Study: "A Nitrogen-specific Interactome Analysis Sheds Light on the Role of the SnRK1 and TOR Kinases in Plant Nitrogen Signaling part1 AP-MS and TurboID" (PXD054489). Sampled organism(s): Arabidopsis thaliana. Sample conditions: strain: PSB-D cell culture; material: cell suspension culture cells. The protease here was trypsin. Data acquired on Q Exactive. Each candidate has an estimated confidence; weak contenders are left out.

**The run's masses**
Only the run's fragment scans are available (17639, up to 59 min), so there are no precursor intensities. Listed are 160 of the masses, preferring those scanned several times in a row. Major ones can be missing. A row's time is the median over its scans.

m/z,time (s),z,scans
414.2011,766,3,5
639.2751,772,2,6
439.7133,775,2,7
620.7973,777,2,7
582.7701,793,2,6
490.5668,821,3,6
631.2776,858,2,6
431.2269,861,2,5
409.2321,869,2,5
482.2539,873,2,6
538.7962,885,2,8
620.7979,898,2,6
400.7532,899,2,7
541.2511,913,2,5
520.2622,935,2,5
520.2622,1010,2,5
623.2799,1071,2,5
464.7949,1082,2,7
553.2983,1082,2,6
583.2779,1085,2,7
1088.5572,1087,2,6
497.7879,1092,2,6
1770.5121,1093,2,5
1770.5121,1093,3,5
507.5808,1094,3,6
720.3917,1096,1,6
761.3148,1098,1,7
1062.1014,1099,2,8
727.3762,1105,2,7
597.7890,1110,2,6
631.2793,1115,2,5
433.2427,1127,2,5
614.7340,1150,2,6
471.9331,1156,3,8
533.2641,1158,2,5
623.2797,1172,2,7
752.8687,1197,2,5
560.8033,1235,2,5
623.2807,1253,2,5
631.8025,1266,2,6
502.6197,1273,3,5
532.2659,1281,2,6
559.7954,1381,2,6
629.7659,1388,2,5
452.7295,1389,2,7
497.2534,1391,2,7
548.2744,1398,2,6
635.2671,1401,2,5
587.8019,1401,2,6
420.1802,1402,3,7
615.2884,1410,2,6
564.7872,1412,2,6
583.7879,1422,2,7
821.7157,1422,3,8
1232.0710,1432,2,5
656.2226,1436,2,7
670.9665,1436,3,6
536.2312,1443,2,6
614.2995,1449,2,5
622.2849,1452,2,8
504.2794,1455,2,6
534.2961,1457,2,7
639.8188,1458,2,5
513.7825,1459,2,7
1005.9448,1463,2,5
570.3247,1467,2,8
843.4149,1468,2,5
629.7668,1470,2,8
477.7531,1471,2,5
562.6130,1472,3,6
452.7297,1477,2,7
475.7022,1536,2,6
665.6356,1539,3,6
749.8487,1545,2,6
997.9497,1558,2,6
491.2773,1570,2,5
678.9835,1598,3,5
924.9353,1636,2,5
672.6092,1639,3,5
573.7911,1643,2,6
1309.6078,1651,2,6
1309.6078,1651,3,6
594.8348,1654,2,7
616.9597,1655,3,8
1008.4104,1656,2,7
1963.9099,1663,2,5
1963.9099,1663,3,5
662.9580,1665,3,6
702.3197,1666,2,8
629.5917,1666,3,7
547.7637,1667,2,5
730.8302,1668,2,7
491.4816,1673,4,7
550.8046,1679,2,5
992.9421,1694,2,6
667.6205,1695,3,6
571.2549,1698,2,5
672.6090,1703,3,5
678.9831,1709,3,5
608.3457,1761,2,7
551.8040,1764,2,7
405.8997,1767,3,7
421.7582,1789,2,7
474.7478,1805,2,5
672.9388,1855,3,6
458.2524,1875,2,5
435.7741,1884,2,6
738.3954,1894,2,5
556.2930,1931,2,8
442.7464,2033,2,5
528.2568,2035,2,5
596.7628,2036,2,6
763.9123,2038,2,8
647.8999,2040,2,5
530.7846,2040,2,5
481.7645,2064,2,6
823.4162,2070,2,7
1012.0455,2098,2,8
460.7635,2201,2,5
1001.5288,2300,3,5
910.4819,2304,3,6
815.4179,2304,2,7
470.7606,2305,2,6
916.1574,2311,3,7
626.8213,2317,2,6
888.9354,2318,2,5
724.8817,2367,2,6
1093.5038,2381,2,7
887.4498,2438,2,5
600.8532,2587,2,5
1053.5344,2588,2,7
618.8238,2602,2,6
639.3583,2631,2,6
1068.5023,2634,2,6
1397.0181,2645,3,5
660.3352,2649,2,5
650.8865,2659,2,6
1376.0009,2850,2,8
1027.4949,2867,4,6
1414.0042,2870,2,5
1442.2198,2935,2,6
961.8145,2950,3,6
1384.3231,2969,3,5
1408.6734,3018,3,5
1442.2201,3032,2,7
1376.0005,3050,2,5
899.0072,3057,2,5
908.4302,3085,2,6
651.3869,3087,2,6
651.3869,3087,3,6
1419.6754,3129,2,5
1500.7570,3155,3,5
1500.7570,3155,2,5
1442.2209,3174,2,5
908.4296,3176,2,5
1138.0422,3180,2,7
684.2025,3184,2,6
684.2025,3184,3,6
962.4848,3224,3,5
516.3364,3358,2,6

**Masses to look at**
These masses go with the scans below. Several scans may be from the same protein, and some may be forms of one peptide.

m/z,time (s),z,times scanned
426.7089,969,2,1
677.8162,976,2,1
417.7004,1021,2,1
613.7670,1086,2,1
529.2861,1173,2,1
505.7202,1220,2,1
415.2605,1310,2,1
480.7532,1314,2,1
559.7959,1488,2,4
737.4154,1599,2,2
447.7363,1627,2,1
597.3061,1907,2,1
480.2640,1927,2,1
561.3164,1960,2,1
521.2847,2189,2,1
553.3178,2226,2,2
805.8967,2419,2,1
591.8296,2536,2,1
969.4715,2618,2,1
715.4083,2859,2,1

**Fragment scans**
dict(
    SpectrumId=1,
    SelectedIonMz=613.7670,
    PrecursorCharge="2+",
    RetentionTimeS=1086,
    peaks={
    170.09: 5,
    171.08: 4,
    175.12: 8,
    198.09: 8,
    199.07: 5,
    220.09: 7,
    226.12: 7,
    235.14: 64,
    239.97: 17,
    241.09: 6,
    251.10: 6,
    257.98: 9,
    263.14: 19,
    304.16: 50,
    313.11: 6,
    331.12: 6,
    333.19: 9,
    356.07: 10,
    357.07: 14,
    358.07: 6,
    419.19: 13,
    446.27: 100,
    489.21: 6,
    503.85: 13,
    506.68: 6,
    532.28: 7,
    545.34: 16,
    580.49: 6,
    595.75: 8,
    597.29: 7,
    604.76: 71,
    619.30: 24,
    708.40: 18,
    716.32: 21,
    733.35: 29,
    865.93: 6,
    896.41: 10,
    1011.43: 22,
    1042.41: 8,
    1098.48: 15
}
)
What each peak is: {"604.76": "precursor-H2O++", "304.16": "y2", "733.35": "y6", "619.30": "y5", "1011.43": "y8", "716.32": "y6-NH3", "1098.48": "y9", "419.19": "y3", "896.41": "y7", "198.09": "b2-H2O", "175.12": "y1", "532.28": "y4", "331.12": "b3", "313.11": "b3-H2O", "199.07": "b2-NH3"}
Candidates:
1) QSDYNSLDER (99%)
From: DNA polymerase delta small subunit (POLD2, O48520)

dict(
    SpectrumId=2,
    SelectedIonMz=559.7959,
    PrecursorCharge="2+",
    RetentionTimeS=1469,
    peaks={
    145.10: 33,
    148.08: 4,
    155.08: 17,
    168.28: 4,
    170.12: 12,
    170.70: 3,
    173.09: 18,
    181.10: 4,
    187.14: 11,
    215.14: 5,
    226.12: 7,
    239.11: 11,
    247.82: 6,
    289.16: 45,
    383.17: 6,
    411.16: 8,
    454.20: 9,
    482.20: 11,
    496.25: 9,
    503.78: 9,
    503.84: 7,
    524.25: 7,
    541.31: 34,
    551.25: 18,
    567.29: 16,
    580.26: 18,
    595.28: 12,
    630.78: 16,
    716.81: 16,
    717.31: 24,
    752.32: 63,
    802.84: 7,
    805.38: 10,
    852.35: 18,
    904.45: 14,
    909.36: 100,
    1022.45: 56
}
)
What each peak is: none made
Candidates: unidentified

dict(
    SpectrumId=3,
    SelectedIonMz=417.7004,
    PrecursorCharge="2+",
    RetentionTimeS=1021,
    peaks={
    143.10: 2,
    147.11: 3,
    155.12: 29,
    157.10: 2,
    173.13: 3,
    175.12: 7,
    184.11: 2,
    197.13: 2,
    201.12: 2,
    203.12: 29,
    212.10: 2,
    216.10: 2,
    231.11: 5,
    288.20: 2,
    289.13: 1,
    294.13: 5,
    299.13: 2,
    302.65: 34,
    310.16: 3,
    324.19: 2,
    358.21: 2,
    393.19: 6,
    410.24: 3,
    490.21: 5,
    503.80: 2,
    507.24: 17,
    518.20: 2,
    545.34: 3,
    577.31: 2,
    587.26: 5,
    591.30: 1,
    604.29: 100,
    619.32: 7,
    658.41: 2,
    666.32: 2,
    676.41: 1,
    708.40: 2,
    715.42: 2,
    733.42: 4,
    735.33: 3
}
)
What each peak is: {"604.29": "y5", "302.65": "y5++", "203.12": "a2", "507.24": "y4", "175.12": "y1", "393.19": "y3", "294.13": "y5-NH3++", "587.26": "y5-NH3", "231.11": "b2", "490.21": "y4-NH3", "735.33": "y6", "212.10": "int(PN)", "299.13": "int(PNS)", "184.11": "int(PN-CO)", "289.13": "y2-NH3"}
Candidates:
1) VMPNSMR (99%)
From: Zinc finger (C3HC4-type RING finger) family protein (IAP1, F4ICB5)

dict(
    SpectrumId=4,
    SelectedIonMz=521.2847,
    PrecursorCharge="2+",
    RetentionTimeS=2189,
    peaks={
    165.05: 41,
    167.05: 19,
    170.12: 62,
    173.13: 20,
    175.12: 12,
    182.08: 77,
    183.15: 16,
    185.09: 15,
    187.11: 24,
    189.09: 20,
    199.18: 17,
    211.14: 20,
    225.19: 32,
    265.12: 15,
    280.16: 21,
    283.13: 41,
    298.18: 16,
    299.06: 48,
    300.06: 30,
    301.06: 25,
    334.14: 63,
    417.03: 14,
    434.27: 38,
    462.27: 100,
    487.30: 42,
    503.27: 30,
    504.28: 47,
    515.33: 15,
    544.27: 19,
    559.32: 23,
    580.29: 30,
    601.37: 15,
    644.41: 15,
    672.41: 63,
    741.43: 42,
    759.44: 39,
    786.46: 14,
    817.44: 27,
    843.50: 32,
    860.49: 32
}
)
What each peak is: {"462.27": "b4", "182.08": "y1", "672.41": "b6", "741.43": "b7-H2O", "283.13": "y2", "759.44": "b7", "434.27": "a4", "860.49": "b8", "580.29": "y5", "559.32": "b5", "280.16": "b5++", "298.18": "int(PLS)", "265.12": "y2-H2O", "644.41": "a6"}
Candidates:
1) KGYIPLSTY (99%)
From: Large ribosomal subunit protein eL21z/eL21y (RPL21A, Q43291) (or a close relative)

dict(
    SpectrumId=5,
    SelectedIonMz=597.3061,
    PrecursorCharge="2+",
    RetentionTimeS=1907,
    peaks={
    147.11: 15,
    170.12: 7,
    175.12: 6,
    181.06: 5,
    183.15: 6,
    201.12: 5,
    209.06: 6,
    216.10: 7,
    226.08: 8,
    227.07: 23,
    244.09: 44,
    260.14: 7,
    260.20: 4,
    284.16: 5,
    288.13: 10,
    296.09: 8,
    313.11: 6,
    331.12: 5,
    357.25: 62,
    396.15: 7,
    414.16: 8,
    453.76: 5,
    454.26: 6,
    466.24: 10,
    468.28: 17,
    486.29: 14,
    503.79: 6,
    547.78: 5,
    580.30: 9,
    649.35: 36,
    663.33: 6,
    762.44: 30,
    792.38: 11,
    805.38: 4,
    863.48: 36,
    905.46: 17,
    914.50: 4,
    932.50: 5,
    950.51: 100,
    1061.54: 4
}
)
What each peak is: {"950.51": "y8", "357.25": "y3", "244.09": "b2", "863.48": "y7", "649.35": "y5", "762.44": "y6", "227.07": "b2-NH3", "468.28": "y4-H2O", "147.11": "y1", "486.29": "y4", "226.08": "b2-H2O", "414.16": "b4-H2O", "216.10": "a2", "313.11": "b3-H2O", "932.50": "y8-H2O", "331.12": "b3", "1061.54": "y9-NH3", "260.20": "y2"}
Candidates:
1) DQSTLYEPIK (99%)
From: DNA polymerase delta small subunit (POLD2, O48520)

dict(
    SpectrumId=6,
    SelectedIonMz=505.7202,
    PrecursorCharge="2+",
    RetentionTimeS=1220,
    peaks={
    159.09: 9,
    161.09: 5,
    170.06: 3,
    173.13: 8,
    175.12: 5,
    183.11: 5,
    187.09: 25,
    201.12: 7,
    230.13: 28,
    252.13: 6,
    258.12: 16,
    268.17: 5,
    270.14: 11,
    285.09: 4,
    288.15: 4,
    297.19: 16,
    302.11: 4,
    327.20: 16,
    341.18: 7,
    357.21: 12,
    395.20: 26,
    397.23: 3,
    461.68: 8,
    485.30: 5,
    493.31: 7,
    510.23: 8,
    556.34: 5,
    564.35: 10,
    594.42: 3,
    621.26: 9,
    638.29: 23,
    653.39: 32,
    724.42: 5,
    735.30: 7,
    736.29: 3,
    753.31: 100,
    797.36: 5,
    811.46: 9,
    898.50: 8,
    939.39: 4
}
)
What each peak is: {"753.31": "y6", "230.13": "a2", "395.20": "y3", "638.29": "y5", "258.12": "b2", "621.26": "y5-NH3", "510.23": "y4", "461.68": "y7-NH3++", "735.30": "y6-H2O", "175.12": "y1", "939.39": "y7", "302.11": "int(WD)", "736.29": "y6-NH3"}
Candidates:
1) AWDQDGYR (99%)
From: Zinc finger (C3HC4-type RING finger) family protein (IAP1, F4ICB5)

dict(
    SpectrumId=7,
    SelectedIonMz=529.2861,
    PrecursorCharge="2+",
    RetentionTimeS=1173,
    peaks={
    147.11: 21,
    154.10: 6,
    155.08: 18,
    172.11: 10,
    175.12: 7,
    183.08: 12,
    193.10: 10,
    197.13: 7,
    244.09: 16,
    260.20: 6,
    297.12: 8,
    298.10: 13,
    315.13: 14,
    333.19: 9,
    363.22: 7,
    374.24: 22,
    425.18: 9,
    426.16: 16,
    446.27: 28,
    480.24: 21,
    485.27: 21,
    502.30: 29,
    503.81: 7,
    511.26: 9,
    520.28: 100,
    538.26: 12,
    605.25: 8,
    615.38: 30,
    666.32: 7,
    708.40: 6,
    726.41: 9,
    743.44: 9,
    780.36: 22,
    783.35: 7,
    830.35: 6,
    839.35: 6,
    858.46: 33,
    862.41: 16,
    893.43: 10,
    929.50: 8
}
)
What each peak is: {"520.28": "precursor-H2O++", "858.46": "y7", "615.38": "y5", "502.30": "y4", "780.36": "b7-H2O", "374.24": "y3", "485.27": "y4-NH3", "147.11": "y1", "426.16": "b4-NH3", "244.09": "int(DQ)", "315.13": "b3", "298.10": "b3-NH3", "538.26": "b5-H2O", "183.08": "b2-NH3", "172.11": "a2", "893.43": "b8-H2O", "425.18": "b4-H2O", "743.44": "y6", "726.41": "y6-NH3", "929.50": "y8", "297.12": "b3-H2O", "666.32": "b6-H2O", "260.20": "y2"}
Candidates:
1) QADQIQNIK (99%)
From: Uncharacterized protein T6L1.21 (T6L1.21, Q9CAA2)

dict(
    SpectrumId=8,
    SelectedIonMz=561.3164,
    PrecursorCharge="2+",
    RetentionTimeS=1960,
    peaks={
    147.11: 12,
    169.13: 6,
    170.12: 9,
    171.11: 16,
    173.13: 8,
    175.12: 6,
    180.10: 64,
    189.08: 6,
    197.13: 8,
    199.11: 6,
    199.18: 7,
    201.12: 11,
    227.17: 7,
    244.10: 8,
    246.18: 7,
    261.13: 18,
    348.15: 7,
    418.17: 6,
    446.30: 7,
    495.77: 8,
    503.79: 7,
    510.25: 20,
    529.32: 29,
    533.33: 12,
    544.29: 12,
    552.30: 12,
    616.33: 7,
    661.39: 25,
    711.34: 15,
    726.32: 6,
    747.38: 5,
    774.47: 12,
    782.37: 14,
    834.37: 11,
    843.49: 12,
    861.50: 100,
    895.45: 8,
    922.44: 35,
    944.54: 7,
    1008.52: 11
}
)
What each peak is: {"861.50": "y8", "529.32": "precursor-CH4SO++", "661.39": "y6", "261.13": "b2", "552.30": "precursor-H2O++", "774.47": "y7", "843.49": "y8-H2O", "147.11": "y1", "533.33": "y5", "1008.52": "y9", "197.13": "b2-CH4SO", "446.30": "y4", "944.54": "y9-CH4SO", "246.18": "y2", "348.15": "b3"}
Candidates:
1) LM(+15.99)SLQSSLVK (99%)
From: Zinc finger (C3HC4-type RING finger) family protein (IAP1, F4ICB5)

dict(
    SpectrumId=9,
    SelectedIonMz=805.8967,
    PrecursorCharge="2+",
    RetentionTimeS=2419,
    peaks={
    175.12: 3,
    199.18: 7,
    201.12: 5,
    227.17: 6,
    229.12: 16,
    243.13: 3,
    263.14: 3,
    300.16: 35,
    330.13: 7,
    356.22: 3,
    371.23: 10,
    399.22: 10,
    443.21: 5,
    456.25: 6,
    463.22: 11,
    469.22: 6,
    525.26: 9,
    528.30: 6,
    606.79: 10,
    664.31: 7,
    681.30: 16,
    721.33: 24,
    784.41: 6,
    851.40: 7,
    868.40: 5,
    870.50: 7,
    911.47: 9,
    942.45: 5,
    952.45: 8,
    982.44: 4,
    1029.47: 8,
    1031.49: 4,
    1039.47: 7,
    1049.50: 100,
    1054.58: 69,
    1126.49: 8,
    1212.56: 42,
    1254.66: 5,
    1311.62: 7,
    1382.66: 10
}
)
What each peak is: {"1049.50": "y9", "1212.56": "y10", "300.16": "b3", "681.30": "y5", "229.12": "b2", "463.22": "int(EAVY)", "399.22": "b4", "606.79": "y10++", "371.23": "a4", "1382.66": "y12", "525.26": "y9++", "952.45": "y8", "1311.62": "y11", "851.40": "y7", "469.22": "y3", "201.12": "a2", "1031.49": "y9-H2O", "263.14": "int(VY)", "175.12": "y1"}
Candidates:
1) VEAVYPTGIPDYMR (99%)
From: U5 small nuclear ribonucleoprotein TSSC4 (At5g13970, A0A5S9Y4B0)

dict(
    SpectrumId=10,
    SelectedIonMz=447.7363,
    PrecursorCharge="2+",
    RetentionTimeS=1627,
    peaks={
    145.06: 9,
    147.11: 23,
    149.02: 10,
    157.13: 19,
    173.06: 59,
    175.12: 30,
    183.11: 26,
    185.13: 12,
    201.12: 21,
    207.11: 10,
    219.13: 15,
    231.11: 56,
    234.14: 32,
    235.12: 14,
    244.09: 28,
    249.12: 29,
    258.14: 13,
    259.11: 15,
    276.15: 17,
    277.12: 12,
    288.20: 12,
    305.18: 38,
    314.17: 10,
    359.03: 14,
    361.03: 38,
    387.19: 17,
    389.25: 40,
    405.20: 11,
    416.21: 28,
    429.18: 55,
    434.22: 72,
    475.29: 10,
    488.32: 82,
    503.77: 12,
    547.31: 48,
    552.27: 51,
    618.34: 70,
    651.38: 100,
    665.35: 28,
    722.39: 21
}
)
What each peak is: {"434.22": "y4", "618.34": "y6", "547.31": "y5", "305.18": "y3", "234.14": "y2", "249.12": "a2", "416.21": "y4-H2O", "147.11": "y1", "259.11": "b2-H2O", "277.12": "b2", "314.17": "int(ALE)"}
Candidates:
1) EFALEASK (90%)
From: Uncharacterized protein T6L1.21 (T6L1.21, Q9CAA2)

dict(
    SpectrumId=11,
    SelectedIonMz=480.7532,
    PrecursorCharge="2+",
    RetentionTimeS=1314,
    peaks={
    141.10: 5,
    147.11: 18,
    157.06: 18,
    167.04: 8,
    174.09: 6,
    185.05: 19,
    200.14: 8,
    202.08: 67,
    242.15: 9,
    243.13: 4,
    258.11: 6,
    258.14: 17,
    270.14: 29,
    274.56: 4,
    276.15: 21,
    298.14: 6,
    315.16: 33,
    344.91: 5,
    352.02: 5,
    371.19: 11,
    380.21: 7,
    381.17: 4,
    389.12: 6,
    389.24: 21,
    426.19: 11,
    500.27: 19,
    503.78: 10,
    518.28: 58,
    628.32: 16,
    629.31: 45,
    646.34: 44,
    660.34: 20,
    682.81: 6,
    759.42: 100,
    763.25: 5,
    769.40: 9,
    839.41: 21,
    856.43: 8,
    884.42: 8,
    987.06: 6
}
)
What each peak is: {"759.42": "y6", "202.08": "b2", "518.28": "y4", "629.31": "y5-NH3", "646.34": "y5", "315.16": "b3", "389.24": "y3", "276.15": "y2", "500.27": "y4-H2O", "185.05": "b2-NH3", "147.11": "y1", "258.14": "y2-H2O", "628.32": "y5-H2O", "426.19": "b4-NH3", "371.19": "int(LQE)", "242.15": "int(LQ)", "856.43": "y7-NH3", "380.21": "y6++", "174.09": "a2", "298.14": "b3-NH3", "258.11": "int(QE)", "243.13": "int(EL)"}
Candidates:
1) SNLQELEK (99%)
From: Zinc finger (C3HC4-type RING finger) family protein (IAP1, F4ICB5)

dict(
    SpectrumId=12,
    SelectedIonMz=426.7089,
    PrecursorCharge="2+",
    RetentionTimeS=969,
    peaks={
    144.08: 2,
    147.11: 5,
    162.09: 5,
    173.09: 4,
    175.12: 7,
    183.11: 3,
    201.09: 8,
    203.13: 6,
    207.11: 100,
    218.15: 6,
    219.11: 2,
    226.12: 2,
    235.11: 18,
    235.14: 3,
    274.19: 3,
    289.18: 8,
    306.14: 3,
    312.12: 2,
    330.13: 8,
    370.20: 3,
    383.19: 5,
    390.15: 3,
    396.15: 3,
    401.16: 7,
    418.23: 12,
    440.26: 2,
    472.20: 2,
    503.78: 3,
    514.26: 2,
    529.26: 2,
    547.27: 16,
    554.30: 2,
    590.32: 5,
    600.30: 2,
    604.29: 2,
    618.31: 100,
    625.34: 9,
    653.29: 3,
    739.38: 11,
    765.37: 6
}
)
What each peak is: {"618.31": "y6", "207.11": "a2", "235.11": "b2", "547.27": "y5", "418.23": "y4", "289.18": "y3", "330.13": "int(AEE)", "201.09": "int(AE)", "401.16": "int(AEEA)", "218.15": "y2", "765.37": "y7", "383.19": "y7++", "147.11": "y1", "173.09": "int(AE-CO)", "306.14": "b3", "600.30": "y6-H2O", "312.12": "int(AEE-H2O)", "219.11": "int(FA)", "529.26": "y5-H2O"}
Candidates:
1) SFAEEAAK (99%)
From: Uncharacterized protein T6L1.21 (T6L1.21, Q9CAA2)

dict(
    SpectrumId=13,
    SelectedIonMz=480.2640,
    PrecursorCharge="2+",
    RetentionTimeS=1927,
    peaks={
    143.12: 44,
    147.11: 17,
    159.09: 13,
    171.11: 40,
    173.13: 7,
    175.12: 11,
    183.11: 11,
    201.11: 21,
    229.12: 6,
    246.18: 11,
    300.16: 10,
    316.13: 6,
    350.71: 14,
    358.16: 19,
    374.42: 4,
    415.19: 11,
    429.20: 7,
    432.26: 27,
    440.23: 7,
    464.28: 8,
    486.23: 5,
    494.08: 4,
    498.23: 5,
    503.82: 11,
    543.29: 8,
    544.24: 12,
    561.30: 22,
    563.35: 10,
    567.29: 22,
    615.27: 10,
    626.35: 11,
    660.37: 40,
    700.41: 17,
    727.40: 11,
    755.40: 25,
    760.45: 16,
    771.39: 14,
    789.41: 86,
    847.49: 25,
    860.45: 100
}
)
What each peak is: {"860.45": "y7", "789.41": "y6", "143.12": "a2", "171.11": "b2", "660.37": "y5", "432.26": "y3", "561.30": "y4", "358.16": "int(EVE)", "147.11": "y1", "771.39": "y6-H2O", "159.09": "immonium W", "544.24": "int(EVEW)", "246.18": "y2", "415.19": "int(VEW)", "300.16": "b3", "543.29": "y4-H2O", "429.20": "int(AEVE)", "316.13": "int(EW)", "229.12": "int(EV)"}
Candidates:
1) VAEVEWVK (99%)
From: Zinc finger (C3HC4-type RING finger) family protein (IAP1, F4ICB5)

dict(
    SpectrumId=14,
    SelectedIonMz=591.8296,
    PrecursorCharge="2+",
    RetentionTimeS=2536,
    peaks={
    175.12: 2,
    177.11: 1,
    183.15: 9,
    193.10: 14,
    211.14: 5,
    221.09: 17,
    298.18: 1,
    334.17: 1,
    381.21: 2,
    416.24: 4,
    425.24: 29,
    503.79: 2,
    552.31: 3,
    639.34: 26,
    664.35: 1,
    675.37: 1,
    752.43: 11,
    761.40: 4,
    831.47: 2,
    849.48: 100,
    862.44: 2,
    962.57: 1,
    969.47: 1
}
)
What each peak is: {"849.48": "y7", "425.24": "y7++", "639.34": "y5", "221.09": "b2", "193.10": "a2", "752.43": "y6", "183.15": "int(IP-CO)", "211.14": "int(IP)", "416.24": "y7-H2O++", "552.31": "y4", "831.47": "y7-H2O", "175.12": "y1", "334.17": "b3", "298.18": "int(PLS)", "675.37": "int(PLSTYL)", "962.57": "y8"}
Candidates:
1) GYIPLSTYLR (99%)
From: Large ribosomal subunit protein eL21z/eL21y (RPL21A, Q43291) (or a close relative)

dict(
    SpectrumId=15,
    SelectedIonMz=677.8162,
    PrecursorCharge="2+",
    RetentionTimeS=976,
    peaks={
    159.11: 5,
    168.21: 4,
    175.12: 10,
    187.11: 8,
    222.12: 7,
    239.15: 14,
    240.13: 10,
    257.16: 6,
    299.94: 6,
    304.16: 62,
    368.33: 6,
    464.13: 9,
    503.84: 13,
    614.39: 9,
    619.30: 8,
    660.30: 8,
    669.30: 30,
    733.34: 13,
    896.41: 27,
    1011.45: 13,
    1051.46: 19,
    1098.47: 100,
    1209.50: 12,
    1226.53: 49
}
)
Relative to scan 1, the neutral mass is about 128.10 Da heavier. The peaks in common include that scan's y1, y2, y5, y6, y7, y8 and y9.
What each peak is: {"1098.47": "y9", "304.16": "y2", "1226.53": "y10", "669.30": "precursor-NH3++", "896.41": "y7", "1051.46": "b9", "239.15": "b2-H2O", "1011.45": "y8", "733.34": "y6", "1209.50": "y10-NH3", "175.12": "y1", "240.13": "b2-NH3", "619.30": "y5", "257.16": "b2"}
Candidates:
1) KQSDYNSLDER (99%)
From: DNA polymerase delta small subunit (POLD2, O48520)

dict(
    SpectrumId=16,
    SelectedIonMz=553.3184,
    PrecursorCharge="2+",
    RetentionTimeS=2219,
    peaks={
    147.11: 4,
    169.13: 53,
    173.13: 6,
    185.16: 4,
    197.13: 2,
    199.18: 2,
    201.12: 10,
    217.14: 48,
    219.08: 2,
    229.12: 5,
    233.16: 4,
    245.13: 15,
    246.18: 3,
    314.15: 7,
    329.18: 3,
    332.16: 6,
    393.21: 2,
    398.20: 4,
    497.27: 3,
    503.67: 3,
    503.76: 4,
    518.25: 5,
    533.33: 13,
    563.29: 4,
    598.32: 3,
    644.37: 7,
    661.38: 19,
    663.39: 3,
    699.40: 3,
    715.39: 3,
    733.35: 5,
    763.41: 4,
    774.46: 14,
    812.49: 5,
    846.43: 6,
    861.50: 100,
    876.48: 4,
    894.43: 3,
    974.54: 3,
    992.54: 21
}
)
Against scan 8, this peptide measures about 16.00 Da lighter. Recurring here: scan 8's y1, y2, y5, y6, y7 and y8. Shifted by that mass: that scan's b2 to 245.13, b3 to 332.16, y9 to 992.54.
What each peak is: {"861.50": "y8", "217.14": "a2", "992.54": "y9", "661.38": "y6", "245.13": "b2", "774.46": "y7", "533.33": "y5", "201.12": "int(SL)", "314.15": "b3-H2O", "644.37": "y6-NH3", "173.13": "int(SL-CO)", "332.16": "b3", "147.11": "y1", "246.18": "y2", "974.54": "y9-H2O", "329.18": "int(SLQ)", "219.08": "int(MS)"}
Candidates:
1) LMSLQSSLVK (99%)
From: Zinc finger (C3HC4-type RING finger) family protein (IAP1, F4ICB5)

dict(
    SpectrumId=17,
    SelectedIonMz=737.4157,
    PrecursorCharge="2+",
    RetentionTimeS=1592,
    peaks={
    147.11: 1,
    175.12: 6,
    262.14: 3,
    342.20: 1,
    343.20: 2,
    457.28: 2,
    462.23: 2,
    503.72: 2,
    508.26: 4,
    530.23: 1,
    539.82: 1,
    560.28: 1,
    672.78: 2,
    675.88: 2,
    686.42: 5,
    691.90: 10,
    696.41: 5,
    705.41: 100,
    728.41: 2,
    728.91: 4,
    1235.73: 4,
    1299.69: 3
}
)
What each peak is: none made
Candidates: unassigned

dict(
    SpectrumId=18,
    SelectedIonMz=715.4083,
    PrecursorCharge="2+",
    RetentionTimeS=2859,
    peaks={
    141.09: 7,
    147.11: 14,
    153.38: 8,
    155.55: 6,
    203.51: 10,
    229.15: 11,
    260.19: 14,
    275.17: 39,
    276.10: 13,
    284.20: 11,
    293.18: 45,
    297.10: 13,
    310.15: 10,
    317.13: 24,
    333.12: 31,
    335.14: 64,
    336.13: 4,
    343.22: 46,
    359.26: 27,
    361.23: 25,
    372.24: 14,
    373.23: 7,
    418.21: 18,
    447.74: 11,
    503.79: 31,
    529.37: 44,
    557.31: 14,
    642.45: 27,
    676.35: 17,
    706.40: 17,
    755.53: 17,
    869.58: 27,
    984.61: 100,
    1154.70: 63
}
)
What each peak is: {"984.61": "y9", "1154.70": "y11", "529.37": "y5", "333.12": "b4", "642.45": "y6", "869.58": "y8", "359.26": "y3", "706.40": "precursor-H2O++", "755.53": "y7", "260.19": "y2", "147.11": "y1", "276.10": "b3", "284.20": "int(LLG)"}
Candidates:
1) SGMGIDNLLGIVLK (99%)
From: DExH-box ATP-dependent RNA helicase DExH11 (SKI2, F4JAA5)

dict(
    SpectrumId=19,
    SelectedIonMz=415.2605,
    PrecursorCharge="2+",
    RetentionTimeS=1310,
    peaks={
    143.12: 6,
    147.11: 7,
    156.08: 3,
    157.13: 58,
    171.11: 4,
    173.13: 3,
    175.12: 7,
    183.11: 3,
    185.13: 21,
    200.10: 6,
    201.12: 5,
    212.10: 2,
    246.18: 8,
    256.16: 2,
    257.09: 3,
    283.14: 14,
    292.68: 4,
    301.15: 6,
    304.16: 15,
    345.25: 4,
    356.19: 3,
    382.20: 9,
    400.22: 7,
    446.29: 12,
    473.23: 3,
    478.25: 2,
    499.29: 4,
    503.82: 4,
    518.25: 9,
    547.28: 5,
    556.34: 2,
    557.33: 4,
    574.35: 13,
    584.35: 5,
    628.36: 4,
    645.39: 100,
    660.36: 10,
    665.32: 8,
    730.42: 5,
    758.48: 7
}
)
What each peak is: {"645.39": "y6", "157.13": "a2", "185.13": "b2", "283.14": "int(AQT-H2O)", "574.35": "y5", "446.29": "y4", "246.18": "y2", "147.11": "y1", "400.22": "int(AQTV)", "758.48": "y7", "301.15": "int(AQT)", "200.10": "int(AQ)", "201.12": "int(TV)", "557.33": "y5-NH3", "345.25": "y3", "628.36": "y6-NH3", "183.11": "int(TV-H2O)", "173.13": "int(TV-CO)", "556.34": "y5-H2O", "256.16": "b3"}
Candidates:
1) ALAQTVVK (99%)
From: RAN GTPase-activating protein 1 (RANGAP1, Q9LE82)

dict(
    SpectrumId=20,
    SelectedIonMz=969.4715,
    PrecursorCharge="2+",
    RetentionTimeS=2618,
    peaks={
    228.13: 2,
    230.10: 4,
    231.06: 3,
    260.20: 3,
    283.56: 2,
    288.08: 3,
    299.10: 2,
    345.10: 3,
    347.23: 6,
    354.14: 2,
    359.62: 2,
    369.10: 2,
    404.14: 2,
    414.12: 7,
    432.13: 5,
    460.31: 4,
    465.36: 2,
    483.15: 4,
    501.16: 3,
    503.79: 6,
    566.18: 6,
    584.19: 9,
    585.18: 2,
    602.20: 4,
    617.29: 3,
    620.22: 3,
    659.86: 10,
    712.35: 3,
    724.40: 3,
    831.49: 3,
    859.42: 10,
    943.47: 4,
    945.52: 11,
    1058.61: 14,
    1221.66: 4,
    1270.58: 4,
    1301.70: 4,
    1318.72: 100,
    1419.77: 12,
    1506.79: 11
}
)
What each peak is: {"1318.72": "y11", "1058.61": "y9", "1419.77": "y12", "1506.79": "y13", "945.52": "y8", "659.86": "y11++", "414.12": "b5-H2O", "347.23": "y3", "432.13": "b5", "1301.70": "y11-NH3", "602.20": "b7-H2O", "460.31": "y4", "1221.66": "y10", "831.49": "y7", "501.16": "b6-H2O", "231.06": "b2", "345.10": "b4", "260.20": "y2", "620.22": "b7", "288.08": "b3", "617.29": "int(PYLNE)", "404.14": "a5", "228.13": "int(LN)"}
Candidates:
1) DDGGSSTPYLNEEILSLK (99%)
From: Plant UBX domain-containing protein 1 (PUX1, Q9LK22)

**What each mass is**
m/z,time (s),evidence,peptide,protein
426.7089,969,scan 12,SFAEEAAK,T6L1.21
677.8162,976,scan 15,KQSDYNSLDER,POLD2
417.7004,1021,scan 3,VMPNSMR,IAP1
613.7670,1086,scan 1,QSDYNSLDER,POLD2
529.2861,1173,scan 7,QADQIQNIK,T6L1.21
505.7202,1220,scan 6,AWDQDGYR,IAP1
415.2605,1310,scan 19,ALAQTVVK,RANGAP1
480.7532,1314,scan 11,SNLQELEK,IAP1
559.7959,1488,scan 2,unknown,-
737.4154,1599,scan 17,unknown,-
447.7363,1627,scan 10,EFALEASK,T6L1.21
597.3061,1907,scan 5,DQSTLYEPIK,POLD2
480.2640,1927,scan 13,VAEVEWVK,IAP1
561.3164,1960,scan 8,LM(+15.99)SLQSSLVK,IAP1
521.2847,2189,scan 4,KGYIPLSTY,RPL21A (or a close relative)
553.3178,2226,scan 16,LMSLQSSLVK,IAP1
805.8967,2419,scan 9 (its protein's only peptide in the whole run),VEAVYPTGIPDYMR,U5 small nuclear ribonucleoprotein TSSC4 (A0A5S9Y4B0) (rests on one peptide)
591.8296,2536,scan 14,GYIPLSTYLR,RPL21A (or a close relative)
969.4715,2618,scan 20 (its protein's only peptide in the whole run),DDGGSSTPYLNEEILSLK,PUX1 (rests on one peptide)
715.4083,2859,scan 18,SGMGIDNLLGIVLK,SKI2

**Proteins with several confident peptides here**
- Scans 1, 5 and 15: 3 peptides of DNA polymerase delta small subunit (POLD2, O48520). These scans cover residues 12-22 and 249-258 of its 440 residues.
- Scans 3, 6, 8, 11, 13 and 16: 5 peptides of Zinc finger (C3HC4-type RING finger) family protein (IAP1, F4ICB5). These scans cover residues 122-131, 168-182 and 364-379 of its 491 residues.
- Scans 4 and 14: 2 peptides of Large ribosomal subunit protein eL21z/eL21y (RPL21A, Q43291). These scans cover residues 22-32 of its 164 residues. Each could also come from a close relative.
- Scans 7, 10 and 12: 3 peptides of Uncharacterized protein T6L1.21 (T6L1.21, Q9CAA2). These scans cover residues 10-17, 44-51 and 90-98 of its 320 residues.